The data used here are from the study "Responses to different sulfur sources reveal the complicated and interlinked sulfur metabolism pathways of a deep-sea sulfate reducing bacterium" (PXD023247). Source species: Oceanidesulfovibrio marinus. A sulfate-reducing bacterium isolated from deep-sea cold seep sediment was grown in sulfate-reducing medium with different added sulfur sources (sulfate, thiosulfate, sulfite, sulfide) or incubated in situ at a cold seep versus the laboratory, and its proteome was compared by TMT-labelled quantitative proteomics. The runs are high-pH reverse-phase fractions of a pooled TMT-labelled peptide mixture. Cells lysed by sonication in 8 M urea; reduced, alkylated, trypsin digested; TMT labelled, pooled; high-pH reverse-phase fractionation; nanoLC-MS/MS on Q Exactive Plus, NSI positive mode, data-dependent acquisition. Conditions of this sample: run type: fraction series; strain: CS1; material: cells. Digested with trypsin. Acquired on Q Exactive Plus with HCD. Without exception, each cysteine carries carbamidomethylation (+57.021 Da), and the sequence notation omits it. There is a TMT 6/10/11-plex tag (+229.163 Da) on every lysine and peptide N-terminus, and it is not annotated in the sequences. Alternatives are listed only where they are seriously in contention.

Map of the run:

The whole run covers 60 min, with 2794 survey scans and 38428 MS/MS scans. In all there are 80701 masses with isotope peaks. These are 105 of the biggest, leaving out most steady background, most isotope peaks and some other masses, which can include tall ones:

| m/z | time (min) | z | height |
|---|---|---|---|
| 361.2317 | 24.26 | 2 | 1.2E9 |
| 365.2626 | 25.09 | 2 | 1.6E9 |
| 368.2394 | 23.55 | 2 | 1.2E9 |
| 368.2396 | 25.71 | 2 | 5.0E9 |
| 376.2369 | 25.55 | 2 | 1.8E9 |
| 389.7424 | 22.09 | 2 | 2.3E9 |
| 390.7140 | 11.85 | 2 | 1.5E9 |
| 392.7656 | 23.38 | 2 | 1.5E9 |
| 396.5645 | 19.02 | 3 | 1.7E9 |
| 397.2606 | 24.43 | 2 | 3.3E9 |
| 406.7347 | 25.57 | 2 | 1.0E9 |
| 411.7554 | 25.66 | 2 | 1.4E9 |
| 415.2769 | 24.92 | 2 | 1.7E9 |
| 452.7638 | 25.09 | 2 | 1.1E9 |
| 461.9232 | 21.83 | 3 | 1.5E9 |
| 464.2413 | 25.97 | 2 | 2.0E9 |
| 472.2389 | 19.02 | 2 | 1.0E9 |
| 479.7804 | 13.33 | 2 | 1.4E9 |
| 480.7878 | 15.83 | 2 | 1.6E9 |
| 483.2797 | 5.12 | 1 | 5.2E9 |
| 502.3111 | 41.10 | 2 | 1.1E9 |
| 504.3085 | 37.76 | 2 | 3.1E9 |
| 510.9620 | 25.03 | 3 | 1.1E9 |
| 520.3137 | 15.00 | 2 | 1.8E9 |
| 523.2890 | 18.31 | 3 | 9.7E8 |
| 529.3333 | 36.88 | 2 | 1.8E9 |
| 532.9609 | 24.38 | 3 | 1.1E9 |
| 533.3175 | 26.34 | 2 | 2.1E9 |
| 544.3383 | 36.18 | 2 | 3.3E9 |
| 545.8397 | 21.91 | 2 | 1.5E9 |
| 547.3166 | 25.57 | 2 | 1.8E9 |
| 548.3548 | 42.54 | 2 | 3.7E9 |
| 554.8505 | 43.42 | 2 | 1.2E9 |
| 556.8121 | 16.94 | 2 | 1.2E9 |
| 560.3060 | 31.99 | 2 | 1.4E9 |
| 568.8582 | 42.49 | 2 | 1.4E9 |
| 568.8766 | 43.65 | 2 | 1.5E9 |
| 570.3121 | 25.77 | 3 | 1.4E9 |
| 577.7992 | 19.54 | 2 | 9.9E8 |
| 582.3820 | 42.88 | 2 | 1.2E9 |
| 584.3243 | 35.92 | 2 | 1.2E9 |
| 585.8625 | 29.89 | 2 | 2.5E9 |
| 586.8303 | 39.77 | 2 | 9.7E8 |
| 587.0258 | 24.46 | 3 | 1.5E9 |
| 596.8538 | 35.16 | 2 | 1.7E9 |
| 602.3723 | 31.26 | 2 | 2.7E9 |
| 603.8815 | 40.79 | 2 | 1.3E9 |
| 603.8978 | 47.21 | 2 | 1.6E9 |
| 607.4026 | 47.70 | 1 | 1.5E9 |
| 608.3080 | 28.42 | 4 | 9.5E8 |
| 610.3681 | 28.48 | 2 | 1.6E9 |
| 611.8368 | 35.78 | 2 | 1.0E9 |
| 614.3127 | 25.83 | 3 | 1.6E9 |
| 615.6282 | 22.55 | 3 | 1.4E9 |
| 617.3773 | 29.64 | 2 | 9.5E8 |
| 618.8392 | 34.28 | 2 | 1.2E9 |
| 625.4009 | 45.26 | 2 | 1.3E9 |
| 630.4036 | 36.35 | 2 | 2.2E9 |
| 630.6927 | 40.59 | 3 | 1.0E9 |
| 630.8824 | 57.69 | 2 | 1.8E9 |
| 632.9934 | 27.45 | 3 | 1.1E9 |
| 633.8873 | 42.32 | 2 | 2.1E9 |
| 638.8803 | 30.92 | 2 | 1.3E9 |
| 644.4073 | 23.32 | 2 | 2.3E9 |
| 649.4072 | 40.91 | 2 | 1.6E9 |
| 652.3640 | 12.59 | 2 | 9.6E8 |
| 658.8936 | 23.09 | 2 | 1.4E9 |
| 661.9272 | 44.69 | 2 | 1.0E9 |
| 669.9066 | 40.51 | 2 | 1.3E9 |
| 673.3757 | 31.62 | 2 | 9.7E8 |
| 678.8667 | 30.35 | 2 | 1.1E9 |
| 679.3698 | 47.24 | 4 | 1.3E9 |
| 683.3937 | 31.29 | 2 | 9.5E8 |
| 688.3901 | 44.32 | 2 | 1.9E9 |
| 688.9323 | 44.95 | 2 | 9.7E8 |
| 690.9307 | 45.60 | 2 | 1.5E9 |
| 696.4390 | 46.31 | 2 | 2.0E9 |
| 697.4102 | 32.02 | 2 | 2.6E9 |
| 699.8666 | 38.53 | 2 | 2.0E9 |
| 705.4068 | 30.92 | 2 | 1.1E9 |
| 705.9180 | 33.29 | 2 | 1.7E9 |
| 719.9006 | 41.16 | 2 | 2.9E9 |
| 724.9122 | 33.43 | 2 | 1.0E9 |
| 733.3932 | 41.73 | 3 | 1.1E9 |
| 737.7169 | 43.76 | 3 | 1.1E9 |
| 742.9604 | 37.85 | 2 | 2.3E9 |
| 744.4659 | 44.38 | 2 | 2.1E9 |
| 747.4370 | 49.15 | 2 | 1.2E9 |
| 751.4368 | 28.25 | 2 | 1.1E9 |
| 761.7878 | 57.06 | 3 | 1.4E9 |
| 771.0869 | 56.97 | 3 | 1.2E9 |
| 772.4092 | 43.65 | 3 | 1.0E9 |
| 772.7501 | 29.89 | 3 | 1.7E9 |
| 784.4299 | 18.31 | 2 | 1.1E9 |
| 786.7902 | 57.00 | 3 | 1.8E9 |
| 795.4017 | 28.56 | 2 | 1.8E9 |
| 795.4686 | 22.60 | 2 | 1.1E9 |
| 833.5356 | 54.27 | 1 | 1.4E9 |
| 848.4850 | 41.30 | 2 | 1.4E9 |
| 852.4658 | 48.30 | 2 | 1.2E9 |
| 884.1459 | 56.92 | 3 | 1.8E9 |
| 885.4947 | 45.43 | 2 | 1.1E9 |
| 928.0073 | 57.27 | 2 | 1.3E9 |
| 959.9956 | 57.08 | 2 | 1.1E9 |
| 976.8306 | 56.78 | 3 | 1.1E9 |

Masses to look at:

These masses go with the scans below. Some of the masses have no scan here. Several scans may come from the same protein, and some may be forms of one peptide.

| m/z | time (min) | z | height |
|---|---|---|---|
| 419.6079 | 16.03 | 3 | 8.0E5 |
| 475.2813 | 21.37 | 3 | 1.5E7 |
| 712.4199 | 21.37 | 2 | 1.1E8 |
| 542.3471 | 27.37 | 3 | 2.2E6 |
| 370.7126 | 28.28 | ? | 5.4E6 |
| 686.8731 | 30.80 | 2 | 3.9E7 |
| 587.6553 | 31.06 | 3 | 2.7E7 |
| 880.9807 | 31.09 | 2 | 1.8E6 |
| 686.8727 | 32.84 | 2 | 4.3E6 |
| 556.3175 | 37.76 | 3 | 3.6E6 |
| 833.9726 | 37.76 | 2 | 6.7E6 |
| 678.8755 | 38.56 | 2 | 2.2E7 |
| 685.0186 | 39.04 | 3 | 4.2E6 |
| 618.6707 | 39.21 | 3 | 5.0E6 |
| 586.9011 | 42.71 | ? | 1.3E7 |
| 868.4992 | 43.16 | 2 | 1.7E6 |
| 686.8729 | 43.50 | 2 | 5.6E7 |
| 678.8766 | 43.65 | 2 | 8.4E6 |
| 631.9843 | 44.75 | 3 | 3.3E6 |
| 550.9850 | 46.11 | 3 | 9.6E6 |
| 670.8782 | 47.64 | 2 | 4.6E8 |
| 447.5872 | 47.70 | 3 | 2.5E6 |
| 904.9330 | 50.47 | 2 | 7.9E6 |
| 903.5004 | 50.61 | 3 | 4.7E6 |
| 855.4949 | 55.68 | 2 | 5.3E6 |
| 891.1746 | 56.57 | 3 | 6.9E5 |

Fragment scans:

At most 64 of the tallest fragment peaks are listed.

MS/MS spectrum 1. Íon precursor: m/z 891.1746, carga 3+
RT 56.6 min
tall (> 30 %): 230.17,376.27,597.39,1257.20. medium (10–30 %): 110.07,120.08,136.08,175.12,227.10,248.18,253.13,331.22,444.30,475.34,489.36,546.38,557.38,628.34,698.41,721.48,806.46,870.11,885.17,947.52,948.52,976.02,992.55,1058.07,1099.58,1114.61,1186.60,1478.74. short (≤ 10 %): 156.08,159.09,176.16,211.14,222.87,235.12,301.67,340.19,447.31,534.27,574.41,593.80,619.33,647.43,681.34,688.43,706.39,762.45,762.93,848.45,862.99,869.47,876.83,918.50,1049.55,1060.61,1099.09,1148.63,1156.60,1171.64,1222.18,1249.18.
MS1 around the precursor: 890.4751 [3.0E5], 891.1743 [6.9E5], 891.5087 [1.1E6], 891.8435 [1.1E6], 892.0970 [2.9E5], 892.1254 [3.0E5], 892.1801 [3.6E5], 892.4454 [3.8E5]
Top hit: TLLMCVISESDKDFVVK (prob. 99%)
Matched peaks: 376.27 [y1], 597.39 [y6++], 230.17 [cleaved tag], 721.48 [y4], 976.02 [b13++], 475.34 [y2], 557.38 [b3], 331.22 [b1], 444.30 [b2], 698.41 [y8++], 806.46 [y10++], 885.17 [precursor-H2O+++], 1058.07 [y14++], 992.55 [y13++], 947.52 [b6], 1478.74 [b11], 1099.58 [b15++ isotope], 120.08 [Imm-F], 1114.61 [y15++], 848.45 [b5], 1148.63 [b16++], 1049.55 [b14++], 574.41 [y3], 688.43 [b4], 1060.61 [b7], 862.99 [y11++], 1099.09 [b15++], 762.93 [y9++], 918.50 [b12++]

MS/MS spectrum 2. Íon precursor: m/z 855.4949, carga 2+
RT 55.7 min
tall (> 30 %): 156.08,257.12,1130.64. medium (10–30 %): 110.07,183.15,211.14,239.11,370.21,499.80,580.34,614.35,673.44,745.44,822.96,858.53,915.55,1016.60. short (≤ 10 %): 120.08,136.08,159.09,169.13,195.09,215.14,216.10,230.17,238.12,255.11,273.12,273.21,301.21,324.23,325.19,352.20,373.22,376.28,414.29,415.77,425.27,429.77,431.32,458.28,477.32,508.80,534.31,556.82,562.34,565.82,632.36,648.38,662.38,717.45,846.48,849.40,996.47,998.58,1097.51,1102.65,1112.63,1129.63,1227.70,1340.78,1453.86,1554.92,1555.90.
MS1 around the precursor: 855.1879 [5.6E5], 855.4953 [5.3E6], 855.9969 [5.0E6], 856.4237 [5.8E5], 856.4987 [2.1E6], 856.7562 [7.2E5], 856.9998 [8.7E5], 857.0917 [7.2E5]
Top hit: none found

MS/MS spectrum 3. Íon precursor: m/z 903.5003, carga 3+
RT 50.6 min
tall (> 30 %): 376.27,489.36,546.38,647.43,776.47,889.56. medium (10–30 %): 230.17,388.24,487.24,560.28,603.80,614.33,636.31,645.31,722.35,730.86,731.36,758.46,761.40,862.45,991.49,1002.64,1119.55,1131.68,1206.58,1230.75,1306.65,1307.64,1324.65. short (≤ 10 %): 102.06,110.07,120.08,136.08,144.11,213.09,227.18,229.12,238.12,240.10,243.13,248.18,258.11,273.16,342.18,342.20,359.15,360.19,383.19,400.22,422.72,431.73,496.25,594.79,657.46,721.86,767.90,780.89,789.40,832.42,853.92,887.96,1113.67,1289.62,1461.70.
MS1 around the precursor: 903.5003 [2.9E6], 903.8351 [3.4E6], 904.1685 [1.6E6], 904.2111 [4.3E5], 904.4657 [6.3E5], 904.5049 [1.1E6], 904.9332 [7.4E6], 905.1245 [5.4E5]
Top hit: none found

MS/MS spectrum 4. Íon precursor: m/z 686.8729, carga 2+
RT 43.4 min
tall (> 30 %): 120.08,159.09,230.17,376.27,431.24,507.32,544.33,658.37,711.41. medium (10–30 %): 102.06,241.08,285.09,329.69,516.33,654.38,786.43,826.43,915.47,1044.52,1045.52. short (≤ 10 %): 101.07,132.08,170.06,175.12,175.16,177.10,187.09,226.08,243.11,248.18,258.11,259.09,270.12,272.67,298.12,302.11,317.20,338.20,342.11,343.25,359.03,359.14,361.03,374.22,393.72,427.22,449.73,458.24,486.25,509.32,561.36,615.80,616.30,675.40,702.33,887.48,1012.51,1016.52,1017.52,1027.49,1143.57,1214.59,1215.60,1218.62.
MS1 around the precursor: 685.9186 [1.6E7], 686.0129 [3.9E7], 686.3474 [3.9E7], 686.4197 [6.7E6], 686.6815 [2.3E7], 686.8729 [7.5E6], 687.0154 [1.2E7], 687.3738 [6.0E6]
Top hit: no reliable match

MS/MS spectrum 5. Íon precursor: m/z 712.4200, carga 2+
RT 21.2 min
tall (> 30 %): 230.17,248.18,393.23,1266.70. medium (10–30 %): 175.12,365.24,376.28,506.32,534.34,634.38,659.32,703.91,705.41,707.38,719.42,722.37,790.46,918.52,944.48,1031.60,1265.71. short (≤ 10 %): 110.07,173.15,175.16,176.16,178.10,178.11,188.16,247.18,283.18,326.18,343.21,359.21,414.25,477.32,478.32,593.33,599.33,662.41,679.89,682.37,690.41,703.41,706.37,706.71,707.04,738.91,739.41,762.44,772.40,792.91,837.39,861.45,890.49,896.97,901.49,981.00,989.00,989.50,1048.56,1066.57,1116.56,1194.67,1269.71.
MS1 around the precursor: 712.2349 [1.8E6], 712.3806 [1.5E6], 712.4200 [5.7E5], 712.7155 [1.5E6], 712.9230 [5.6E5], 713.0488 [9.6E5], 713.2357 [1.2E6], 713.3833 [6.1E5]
Top hit: YIQAGQGTK (prob. 99%)
Matched peaks: 230.17 [cleaved tag], 393.23 [b1], 506.32 [b2], 634.38 [b3], 719.42 [y5], 703.91 [precursor-NH3++], 790.46 [y6], 918.52 [y7], 376.28 [y1], 534.34 [y3], 1031.60 [y8], 705.41 [b4], 365.24 [a1], 478.32 [a2], 890.49 [b6], 703.41 [precursor-H2O++], 662.41 [y4], 477.32 [y2], 901.49 [y7-NH3], 762.44 [b5], 1048.56 [b8]

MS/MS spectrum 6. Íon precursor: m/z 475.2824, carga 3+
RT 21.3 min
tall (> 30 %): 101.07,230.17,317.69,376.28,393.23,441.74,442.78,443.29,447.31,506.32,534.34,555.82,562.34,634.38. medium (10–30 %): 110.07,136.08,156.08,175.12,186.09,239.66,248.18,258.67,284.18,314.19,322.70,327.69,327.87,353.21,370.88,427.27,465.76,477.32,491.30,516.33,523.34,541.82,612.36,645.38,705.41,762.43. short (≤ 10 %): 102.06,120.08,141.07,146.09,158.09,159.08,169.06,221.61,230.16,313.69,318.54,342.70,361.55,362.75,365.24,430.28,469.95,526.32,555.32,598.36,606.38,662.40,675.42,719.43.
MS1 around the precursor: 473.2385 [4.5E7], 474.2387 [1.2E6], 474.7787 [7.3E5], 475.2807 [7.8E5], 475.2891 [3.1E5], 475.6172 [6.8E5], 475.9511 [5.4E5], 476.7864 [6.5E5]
Same neutral mass as scan 5, in a different charge state and at about the same time. The peaks in common include scan 5's b3, b4, b5, y1, y2, y3, y4 and y5.
Top hit: YIQAGQGTK (prob. 99%)
Matched peaks: 376.28 [y1], 534.34 [y3], 634.38 [b3], 506.32 [b2], 230.17 [cleaved tag], 101.07 [Imm-Q], 393.23 [b1], 705.41 [b4], 762.43 [b5], 477.32 [y2], 516.33 [y3-H2O], 322.70 [y4-H2O++], 136.08 [Imm-Y], 258.67 [y3-H2O++], 645.38 [y4-NH3], 662.40 [y4], 719.43 [y5], 230.16 [y2-H2O++], 365.24 [a1], 606.38 [a3]

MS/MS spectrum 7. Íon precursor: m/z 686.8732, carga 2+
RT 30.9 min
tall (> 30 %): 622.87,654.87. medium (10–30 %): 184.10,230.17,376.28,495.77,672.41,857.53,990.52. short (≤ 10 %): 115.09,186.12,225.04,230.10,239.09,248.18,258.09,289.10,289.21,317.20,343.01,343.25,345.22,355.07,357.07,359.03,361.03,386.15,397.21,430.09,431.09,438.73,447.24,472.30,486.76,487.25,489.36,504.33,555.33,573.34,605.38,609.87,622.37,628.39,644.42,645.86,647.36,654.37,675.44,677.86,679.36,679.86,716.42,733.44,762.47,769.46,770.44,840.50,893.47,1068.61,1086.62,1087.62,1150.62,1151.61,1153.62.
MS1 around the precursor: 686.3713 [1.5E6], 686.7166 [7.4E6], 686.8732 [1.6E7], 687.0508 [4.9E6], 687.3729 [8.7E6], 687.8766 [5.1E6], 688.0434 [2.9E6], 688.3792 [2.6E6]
Top hit: SM[+15.9949]M[+15.9949]SWLK (prob. 90%)
Matched peaks: 654.87 [precursor-CH4SO++], 376.28 [y1], 230.17 [cleaved tag], 317.20 [b1], 289.21 [a1], 489.36 [y2], 762.47 [y4], 677.86 [precursor-H2O++], 675.44 [y3]

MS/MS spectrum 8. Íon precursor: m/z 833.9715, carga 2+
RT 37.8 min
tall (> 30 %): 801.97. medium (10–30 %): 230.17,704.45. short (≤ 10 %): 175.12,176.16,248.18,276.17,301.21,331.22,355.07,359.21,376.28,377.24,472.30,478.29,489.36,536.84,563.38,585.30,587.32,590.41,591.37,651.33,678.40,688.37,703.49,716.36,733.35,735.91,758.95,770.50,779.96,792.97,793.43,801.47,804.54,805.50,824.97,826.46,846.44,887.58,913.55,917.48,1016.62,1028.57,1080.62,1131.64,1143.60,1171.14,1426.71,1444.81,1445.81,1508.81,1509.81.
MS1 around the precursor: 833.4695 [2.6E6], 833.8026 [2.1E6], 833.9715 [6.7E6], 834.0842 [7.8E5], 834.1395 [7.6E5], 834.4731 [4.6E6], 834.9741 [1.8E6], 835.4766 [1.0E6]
Top hit: ELDEM[+15.9949]TITLK (prob. 99%)
Matched peaks: 801.97 [precursor-CH4SO++], 230.17 [cleaved tag], 376.28 [y1], 587.32 [b3], 359.21 [b1], 590.41 [y3], 824.97 [precursor-H2O++], 1016.62 [y7-CH4SO], 489.36 [y2], 472.30 [b2], 716.36 [b4], 703.49 [y4], 804.54 [y5], 1080.62 [y7], 331.22 [a1], 688.37 [a4], 887.58 [y6-CH4SO], 1131.64 [y8-CH4SO]
Likely interfering peptide: AVESVKPADDDELAGVGIVR (3+), giving 175.12 [y1], 913.55 [y9], 1028.57 [y10], 1143.60 [y11], 1426.71 [y14]

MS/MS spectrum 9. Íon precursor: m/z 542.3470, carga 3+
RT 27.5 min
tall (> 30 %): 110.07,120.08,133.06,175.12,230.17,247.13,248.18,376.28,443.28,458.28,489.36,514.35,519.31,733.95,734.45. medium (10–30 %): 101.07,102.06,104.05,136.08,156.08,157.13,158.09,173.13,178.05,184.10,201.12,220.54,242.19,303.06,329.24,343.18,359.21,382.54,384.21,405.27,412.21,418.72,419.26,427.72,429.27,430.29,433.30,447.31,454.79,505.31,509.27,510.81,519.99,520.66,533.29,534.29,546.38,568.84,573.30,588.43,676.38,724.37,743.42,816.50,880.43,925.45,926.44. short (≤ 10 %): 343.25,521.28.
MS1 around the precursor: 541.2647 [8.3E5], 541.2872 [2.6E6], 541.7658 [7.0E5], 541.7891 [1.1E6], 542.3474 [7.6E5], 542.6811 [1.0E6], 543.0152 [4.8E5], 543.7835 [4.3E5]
Top hit: KSYAEVIK (prob. 90%)
Matched peaks: 230.17 [cleaved tag], 376.28 [y1], 519.31 [b5++], 489.36 [y2], 136.08 [Imm-Y], 568.84 [b6++], 102.06 [Imm-E], 419.26 [b3++], 588.43 [y3], 454.79 [b4++]

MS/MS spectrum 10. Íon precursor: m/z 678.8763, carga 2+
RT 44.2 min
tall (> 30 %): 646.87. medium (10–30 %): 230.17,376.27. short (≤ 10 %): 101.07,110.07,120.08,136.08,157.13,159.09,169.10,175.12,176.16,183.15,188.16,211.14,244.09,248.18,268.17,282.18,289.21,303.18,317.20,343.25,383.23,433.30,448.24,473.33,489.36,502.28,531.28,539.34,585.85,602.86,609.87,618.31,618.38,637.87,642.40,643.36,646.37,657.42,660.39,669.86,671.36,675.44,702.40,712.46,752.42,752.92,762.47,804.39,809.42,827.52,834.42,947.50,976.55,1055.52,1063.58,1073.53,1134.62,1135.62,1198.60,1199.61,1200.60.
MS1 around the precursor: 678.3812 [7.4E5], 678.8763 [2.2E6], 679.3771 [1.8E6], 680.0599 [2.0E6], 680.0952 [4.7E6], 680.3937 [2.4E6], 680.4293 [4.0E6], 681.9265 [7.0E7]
Against scan 7, this peptide measures about 15.99 Da lighter. Shared peaks include that scan's b1, y1, y2, y3 and y4.
Top hit: SMM[+15.9949]SWLK (prob. 85%); alternatively another sequence or form (prob. 15%)
Matched peaks: 646.87 [precursor-CH4SO++], 230.17 [cleaved tag], 376.27 [y1], 317.20 [b1], 489.36 [y2], 159.09 [Imm-W], 289.21 [a1], 762.47 [y4], 669.86 [precursor-H2O++], 675.44 [y3], 976.55 [y6-CH4SO], 618.31 [b4-CH4SO], 448.24 [b2], 804.39 [b5-CH4SO], 531.28 [b3-CH4SO]

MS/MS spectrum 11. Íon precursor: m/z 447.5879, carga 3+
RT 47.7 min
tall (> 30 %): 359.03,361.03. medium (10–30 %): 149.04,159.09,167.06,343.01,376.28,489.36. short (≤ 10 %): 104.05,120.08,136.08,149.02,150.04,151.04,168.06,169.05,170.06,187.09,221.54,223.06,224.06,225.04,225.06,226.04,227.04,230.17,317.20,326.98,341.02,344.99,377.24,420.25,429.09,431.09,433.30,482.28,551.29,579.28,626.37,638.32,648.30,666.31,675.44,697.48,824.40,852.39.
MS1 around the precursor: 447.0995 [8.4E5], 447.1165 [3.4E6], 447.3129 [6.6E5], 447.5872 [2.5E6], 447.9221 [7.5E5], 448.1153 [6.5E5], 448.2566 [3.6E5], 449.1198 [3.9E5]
Against scan 10, this peptide measures about 16.00 Da lighter. The peaks in common include scan 10's b1, y1, y2 and y3.
Top hit: SMMSWLK (prob. 99%)
Matched peaks: 376.28 [y1], 159.09 [Imm-W], 489.36 [y2], 666.31 [b4], 579.28 [b3], 230.17 [cleaved tag], 648.30 [b4-H2O], 317.20 [b1], 104.05 [Imm-M], 638.32 [a4], 824.40 [a5], 675.44 [y3], 551.29 [a3], 420.25 [a2], 852.39 [b5]

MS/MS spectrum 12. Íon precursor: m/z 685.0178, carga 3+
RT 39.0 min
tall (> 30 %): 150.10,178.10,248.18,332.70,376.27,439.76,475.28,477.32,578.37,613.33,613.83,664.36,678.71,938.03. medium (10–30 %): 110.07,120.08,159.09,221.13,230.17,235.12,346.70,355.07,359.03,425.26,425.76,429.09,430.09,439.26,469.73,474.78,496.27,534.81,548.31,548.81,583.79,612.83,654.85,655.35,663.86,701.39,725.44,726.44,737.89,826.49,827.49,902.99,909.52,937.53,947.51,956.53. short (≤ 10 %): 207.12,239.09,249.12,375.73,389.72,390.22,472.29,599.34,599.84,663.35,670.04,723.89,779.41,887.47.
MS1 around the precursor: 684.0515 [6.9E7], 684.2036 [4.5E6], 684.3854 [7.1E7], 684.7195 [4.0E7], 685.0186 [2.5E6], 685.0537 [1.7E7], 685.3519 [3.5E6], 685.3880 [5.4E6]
Top hit: EHPVMDLDWGATPVTR (prob. 90%)
Matched peaks: 230.17 [cleaved tag], 469.73 [b6++], 110.07 [Imm-H], 496.27 [b2], 701.39 [y7], 159.09 [Imm-W], 346.70 [b4++], 583.79 [b8++], 887.47 [y8], 472.29 [y4]

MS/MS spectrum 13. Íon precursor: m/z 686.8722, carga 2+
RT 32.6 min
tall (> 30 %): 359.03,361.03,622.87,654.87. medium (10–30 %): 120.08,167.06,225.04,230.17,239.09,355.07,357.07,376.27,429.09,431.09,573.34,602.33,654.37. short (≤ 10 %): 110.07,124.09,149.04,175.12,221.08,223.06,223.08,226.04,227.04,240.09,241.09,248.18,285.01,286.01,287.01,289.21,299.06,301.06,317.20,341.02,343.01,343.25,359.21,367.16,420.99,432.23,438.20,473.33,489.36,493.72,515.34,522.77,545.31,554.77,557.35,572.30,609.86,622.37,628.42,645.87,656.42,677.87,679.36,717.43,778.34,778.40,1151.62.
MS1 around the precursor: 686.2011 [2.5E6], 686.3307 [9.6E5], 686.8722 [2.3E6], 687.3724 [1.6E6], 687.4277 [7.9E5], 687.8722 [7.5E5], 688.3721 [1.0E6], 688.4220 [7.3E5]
Same precursor as scan 7, but 2 min later. Recurring here: scan 7's b1, y1 and y2.
Top hit: SM[+15.9949]M[+15.9949]SWLK (prob. 90%)
Matched peaks: 654.87 [precursor-CH4SO++], 230.17 [cleaved tag], 376.27 [y1], 677.87 [precursor-H2O++], 317.20 [b1], 489.36 [y2], 289.21 [a1]

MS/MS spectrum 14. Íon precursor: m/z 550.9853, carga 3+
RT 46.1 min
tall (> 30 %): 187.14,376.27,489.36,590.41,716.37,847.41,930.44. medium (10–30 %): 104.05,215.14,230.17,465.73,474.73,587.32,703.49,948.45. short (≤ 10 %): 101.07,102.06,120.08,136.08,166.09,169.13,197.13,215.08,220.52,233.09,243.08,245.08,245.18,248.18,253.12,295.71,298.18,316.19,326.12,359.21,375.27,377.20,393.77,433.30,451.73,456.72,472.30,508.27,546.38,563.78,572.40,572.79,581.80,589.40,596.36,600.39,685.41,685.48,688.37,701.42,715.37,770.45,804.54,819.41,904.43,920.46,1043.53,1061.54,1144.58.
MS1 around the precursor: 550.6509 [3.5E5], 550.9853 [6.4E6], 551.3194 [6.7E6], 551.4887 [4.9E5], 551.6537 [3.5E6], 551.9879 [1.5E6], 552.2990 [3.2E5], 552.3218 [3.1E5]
Against scan 8, this peptide measures about 15.99 Da lighter. The peaks in common include that scan's b2, b3, b4, y1, y2, y3, y4 and y5.
Top hit: ELDEMTITLK (prob. 99%)
Matched peaks: 376.27 [y1], 590.41 [y3], 489.36 [y2], 716.37 [b4], 187.14 [internal TI-CO], 930.44 [b6-H2O], 847.41 [b5], 587.32 [b3], 948.45 [b6], 104.05 [Imm-M], 215.14 [internal TI], 230.17 [cleaved tag], 703.49 [y4], 215.08 [internal MT-H2O], 298.18 [internal TIT-H2O], 472.30 [b2], 359.21 [b1], 804.54 [y5], 688.37 [a4], 197.13 [internal TI-H2O], 102.06 [Imm-E], 316.19 [internal TIT], 819.41 [a5], 920.46 [a6], 1144.58 [b8-H2O], 233.09 [internal MT], 572.40 [y3-H2O], 245.18 [y2++], 1043.53 [b7-H2O], 685.48 [y4-H2O], 295.71 [y3++], 1061.54 [b7], 245.08 [internal DE], 393.77 [y5-H2O++]

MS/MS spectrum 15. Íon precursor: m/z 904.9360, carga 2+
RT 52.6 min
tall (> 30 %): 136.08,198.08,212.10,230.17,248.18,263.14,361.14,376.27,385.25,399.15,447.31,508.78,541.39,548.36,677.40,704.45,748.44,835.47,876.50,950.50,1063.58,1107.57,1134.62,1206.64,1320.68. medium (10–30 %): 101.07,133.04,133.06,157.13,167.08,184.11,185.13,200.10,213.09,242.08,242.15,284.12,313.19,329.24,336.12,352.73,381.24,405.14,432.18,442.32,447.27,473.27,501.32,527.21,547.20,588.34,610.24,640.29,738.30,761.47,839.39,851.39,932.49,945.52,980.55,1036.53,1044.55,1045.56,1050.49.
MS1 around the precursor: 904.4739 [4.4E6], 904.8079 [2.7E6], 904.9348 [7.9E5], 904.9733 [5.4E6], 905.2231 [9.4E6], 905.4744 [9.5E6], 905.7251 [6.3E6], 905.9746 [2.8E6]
Top hit: unknown

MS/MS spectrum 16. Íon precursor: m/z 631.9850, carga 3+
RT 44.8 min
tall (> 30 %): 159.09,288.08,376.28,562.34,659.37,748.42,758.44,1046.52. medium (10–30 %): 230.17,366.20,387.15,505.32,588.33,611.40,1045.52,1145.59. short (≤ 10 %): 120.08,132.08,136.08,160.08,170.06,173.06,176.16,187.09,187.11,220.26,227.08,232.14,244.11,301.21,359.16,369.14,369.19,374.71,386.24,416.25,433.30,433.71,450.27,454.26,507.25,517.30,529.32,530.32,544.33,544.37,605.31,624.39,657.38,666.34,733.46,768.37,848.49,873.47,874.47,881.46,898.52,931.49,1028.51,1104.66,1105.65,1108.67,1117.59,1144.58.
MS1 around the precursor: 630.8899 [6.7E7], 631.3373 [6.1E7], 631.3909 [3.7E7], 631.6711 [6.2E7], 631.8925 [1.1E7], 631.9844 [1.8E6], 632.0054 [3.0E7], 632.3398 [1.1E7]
Top hit: SHPGEEFIYMLEGR (prob. 75%); alternatively another sequence or form (prob. 25%)
Matched peaks: 230.17 [cleaved tag], 454.26 [b2], 433.71 [b6++], 507.25 [b7++], 768.37 [y6], 136.08 [Imm-Y], 881.46 [y7], 120.08 [Imm-F], 369.19 [b5++], 232.14 [y2], 605.31 [y5]

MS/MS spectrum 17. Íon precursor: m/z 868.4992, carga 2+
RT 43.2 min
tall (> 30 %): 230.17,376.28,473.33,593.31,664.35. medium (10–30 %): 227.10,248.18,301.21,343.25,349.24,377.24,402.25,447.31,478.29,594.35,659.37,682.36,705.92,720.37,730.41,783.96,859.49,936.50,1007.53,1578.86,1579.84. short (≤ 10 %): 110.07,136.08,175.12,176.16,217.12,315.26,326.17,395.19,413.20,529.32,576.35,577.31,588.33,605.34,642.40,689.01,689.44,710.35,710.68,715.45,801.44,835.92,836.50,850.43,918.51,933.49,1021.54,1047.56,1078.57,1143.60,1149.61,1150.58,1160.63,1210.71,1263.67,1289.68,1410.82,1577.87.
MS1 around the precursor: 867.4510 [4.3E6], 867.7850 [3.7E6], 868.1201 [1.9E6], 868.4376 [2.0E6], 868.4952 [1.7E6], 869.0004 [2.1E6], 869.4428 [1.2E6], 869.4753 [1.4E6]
Top hit: IGEITYDEIPK (prob. 99%)
Matched peaks: 230.17 [cleaved tag], 376.28 [y1], 473.33 [y2], 859.49 [precursor-H2O++], 343.25 [b1], 1150.58 [b8], 529.32 [b3], 1021.54 [b7], 1263.67 [b9], 136.08 [Imm-Y], 715.45 [y4], 642.40 [b4], 315.26 [a1]

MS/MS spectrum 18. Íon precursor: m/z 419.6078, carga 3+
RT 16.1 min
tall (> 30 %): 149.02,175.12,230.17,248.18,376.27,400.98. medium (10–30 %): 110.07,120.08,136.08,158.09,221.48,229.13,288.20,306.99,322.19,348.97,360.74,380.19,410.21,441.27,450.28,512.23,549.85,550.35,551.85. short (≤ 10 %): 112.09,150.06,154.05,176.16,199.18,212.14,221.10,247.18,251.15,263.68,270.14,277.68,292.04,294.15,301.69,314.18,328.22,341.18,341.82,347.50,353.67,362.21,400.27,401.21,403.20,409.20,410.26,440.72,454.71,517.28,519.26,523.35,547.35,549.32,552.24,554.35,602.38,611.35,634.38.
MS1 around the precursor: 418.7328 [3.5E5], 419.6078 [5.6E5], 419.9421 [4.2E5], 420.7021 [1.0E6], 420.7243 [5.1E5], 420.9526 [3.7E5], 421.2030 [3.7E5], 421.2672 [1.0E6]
Top hit: no peptide assigned

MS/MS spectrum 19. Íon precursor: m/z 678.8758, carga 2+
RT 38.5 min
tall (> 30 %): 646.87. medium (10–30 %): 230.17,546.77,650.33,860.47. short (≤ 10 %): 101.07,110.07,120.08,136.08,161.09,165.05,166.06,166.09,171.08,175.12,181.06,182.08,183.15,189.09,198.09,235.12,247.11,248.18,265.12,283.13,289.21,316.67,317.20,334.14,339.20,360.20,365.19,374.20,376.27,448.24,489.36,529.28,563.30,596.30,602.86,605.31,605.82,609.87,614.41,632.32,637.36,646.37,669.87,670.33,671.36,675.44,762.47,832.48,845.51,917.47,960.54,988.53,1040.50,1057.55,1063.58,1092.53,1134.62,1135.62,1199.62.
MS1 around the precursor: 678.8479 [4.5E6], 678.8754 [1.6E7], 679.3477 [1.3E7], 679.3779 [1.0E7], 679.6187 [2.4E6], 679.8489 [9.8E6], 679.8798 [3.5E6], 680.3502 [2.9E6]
Same precursor as scan 10, but 6 min earlier. Shared peaks include scan 10's b1, b2, y1, y2, y3 and y4.
Top hit: SMM[+15.9949]SWLK (prob. 85%); alternatively another sequence or form (prob. 15%)
Matched peaks: 646.87 [precursor-CH4SO++], 230.17 [cleaved tag], 376.27 [y1], 317.20 [b1], 489.36 [y2], 448.24 [b2], 762.47 [y4], 289.21 [a1], 675.44 [y3], 845.51 [y5-CH4SO], 669.87 [precursor-H2O++], 917.47 [b6-CH4SO]

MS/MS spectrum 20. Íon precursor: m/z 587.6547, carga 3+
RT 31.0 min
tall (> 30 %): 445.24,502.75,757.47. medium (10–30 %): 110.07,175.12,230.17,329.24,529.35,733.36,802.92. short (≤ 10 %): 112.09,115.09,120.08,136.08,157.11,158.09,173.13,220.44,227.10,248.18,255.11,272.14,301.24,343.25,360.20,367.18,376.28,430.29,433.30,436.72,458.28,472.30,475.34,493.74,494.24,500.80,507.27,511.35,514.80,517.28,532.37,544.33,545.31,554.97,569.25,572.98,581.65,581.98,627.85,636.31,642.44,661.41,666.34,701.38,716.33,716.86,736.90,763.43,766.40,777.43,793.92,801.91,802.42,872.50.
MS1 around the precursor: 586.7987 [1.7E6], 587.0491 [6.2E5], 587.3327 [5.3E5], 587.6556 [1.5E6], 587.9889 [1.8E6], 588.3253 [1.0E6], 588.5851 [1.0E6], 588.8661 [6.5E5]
Top hit: VTVLDDRPEFANR (prob. 99%)
Matched peaks: 502.75 [y8++], 757.47 [b5], 445.24 [y7++], 175.12 [y1], 230.17 [cleaved tag], 733.36 [y6], 329.24 [b1], 529.35 [b3], 514.80 [b7++], 120.08 [Imm-F], 430.29 [b2], 507.27 [y4], 272.14 [y2-NH3], 494.24 [y8-NH3++], 642.44 [b4], 301.24 [a1], 793.92 [b12++], 112.09 [Imm-R-NH3], 581.98 [precursor-NH3+++], 367.18 [y6++], 716.86 [y12++], 872.50 [b6], 627.85 [b9++], 436.72 [y7-NH3++], 158.09 [y1-NH3], 581.65 [precursor-H2O+++], 736.90 [b11++], 701.38 [b10++], 493.74 [y8-H2O++], 636.31 [y5], 716.33 [y6-NH3], 666.34 [y11++], 227.10 [internal PE], 360.20 [y3], 157.11 [y1-H2O], 511.35 [b3-H2O]

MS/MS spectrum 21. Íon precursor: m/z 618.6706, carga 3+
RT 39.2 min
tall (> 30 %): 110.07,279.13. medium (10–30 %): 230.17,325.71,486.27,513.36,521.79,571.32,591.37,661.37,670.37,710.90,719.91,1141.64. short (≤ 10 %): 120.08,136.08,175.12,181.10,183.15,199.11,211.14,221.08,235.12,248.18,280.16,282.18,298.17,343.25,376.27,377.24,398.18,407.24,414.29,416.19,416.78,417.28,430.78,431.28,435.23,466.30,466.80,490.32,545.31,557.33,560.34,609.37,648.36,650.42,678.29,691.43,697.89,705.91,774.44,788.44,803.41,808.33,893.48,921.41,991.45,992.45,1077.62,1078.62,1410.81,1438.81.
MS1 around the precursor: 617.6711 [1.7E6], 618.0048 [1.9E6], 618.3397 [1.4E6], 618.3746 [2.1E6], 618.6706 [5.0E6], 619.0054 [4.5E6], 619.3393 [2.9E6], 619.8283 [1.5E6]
Top hit: DRELLDAVPTVHPY (prob. 65%); alternatively another sequence or form (prob. 35%)
Matched peaks: 110.07 [Imm-H], 279.13 [y2], 670.37 [b10++], 571.32 [b8++], 486.27 [b6++], 230.17 [cleaved tag], 661.37 [b10-H2O++], 719.91 [b11++], 1141.64 [b8], 710.90 [b11-H2O++], 521.79 [b7++], 181.10 [internal PT-H2O], 788.44 [b12++], 235.12 [internal HP], 1438.81 [b11], 280.16 [internal VPT-H2O], 398.18 [y3-H2O], 416.19 [y3], 199.11 [internal PT], 1410.81 [a11], 435.23 [internal PTVH], 136.08 [Imm-Y], 298.17 [internal VPT]

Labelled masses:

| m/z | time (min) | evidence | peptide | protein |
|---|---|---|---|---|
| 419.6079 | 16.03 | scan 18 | unlabelled | - |
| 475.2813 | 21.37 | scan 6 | YIQAGQGTK | Helix-turn-helix transcriptional regulator (A0ABX6NEA5) |
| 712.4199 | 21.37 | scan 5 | YIQAGQGTK | Helix-turn-helix transcriptional regulator (A0ABX6NEA5) |
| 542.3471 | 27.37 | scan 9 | KSYAEVIK | Helix-turn-helix transcriptional regulator (A0ABX6NEA5) |
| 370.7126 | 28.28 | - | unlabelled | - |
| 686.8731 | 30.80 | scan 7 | SM[+15.9949]M[+15.9949]SWLK | ilvC |
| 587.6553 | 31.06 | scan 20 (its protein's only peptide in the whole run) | VTVLDDRPEFANR | XdhC family protein (A0A6P1ZHF5) (rests on one peptide) |
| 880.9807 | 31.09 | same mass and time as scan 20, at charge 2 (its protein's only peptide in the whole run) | VTVLDDRPEFANR | XdhC family protein (A0A6P1ZHF5) (rests on one peptide) |
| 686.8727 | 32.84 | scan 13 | SM[+15.9949]M[+15.9949]SWLK | ilvC |
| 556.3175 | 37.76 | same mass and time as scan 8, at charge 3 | ELDEM[+15.9949]TITLK | Helix-turn-helix transcriptional regulator (A0ABX6NEA5) |
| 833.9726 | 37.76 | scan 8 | ELDEM[+15.9949]TITLK | Helix-turn-helix transcriptional regulator (A0ABX6NEA5) |
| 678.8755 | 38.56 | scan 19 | SMM[+15.9949]SWLK | ilvC |
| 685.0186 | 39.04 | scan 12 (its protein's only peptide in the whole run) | EHPVMDLDWGATPVTR | 3'-phosphate/5'-hydroxy nucleic acid ligase (A0ABX6NHN1) (rests on one peptide) |
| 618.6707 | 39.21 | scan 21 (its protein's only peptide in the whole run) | DRELLDAVPTVHPY (uncertain) | Nitroreductase family protein (A0ABX6NC07), if the peptide is right (rests on one peptide) |
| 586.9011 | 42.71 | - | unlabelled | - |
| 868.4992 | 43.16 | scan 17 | IGEITYDEIPK | P-II family nitrogen regulator (A0A6P1ZJN5) |
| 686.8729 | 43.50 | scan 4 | unlabelled | - |
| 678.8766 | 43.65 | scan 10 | SMM[+15.9949]SWLK | ilvC |
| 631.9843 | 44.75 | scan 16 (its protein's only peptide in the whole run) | SHPGEEFIYMLEGR (uncertain) | DNA-binding protein (A0A6P1Z9X6), if the peptide is right (rests on one peptide) |
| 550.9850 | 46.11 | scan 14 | ELDEMTITLK | Helix-turn-helix transcriptional regulator (A0ABX6NEA5) |
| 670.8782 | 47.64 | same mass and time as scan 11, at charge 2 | SMMSWLK | ilvC |
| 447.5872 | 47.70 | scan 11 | SMMSWLK | ilvC |
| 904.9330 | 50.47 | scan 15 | unlabelled | - |
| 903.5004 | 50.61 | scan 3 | unlabelled | - |
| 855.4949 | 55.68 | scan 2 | unlabelled | - |
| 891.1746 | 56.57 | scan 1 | TLLMCVISESDKDFVVK | P-II family nitrogen regulator (A0A6P1ZJN5) |

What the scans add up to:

- Scans 1 and 17: 2 peptides of P-II family nitrogen regulator (DQK91_03635, A0A6P1ZJN5). These scans cover residues 45-72 of its 118 residues.
- Scans 5, 6, 8, 9 and 14: 3 peptides of Helix-turn-helix transcriptional regulator (E8L03_05965, A0ABX6NEA5). These scans cover residues 181-190, 232-239 and 270-278 of its 338 residues.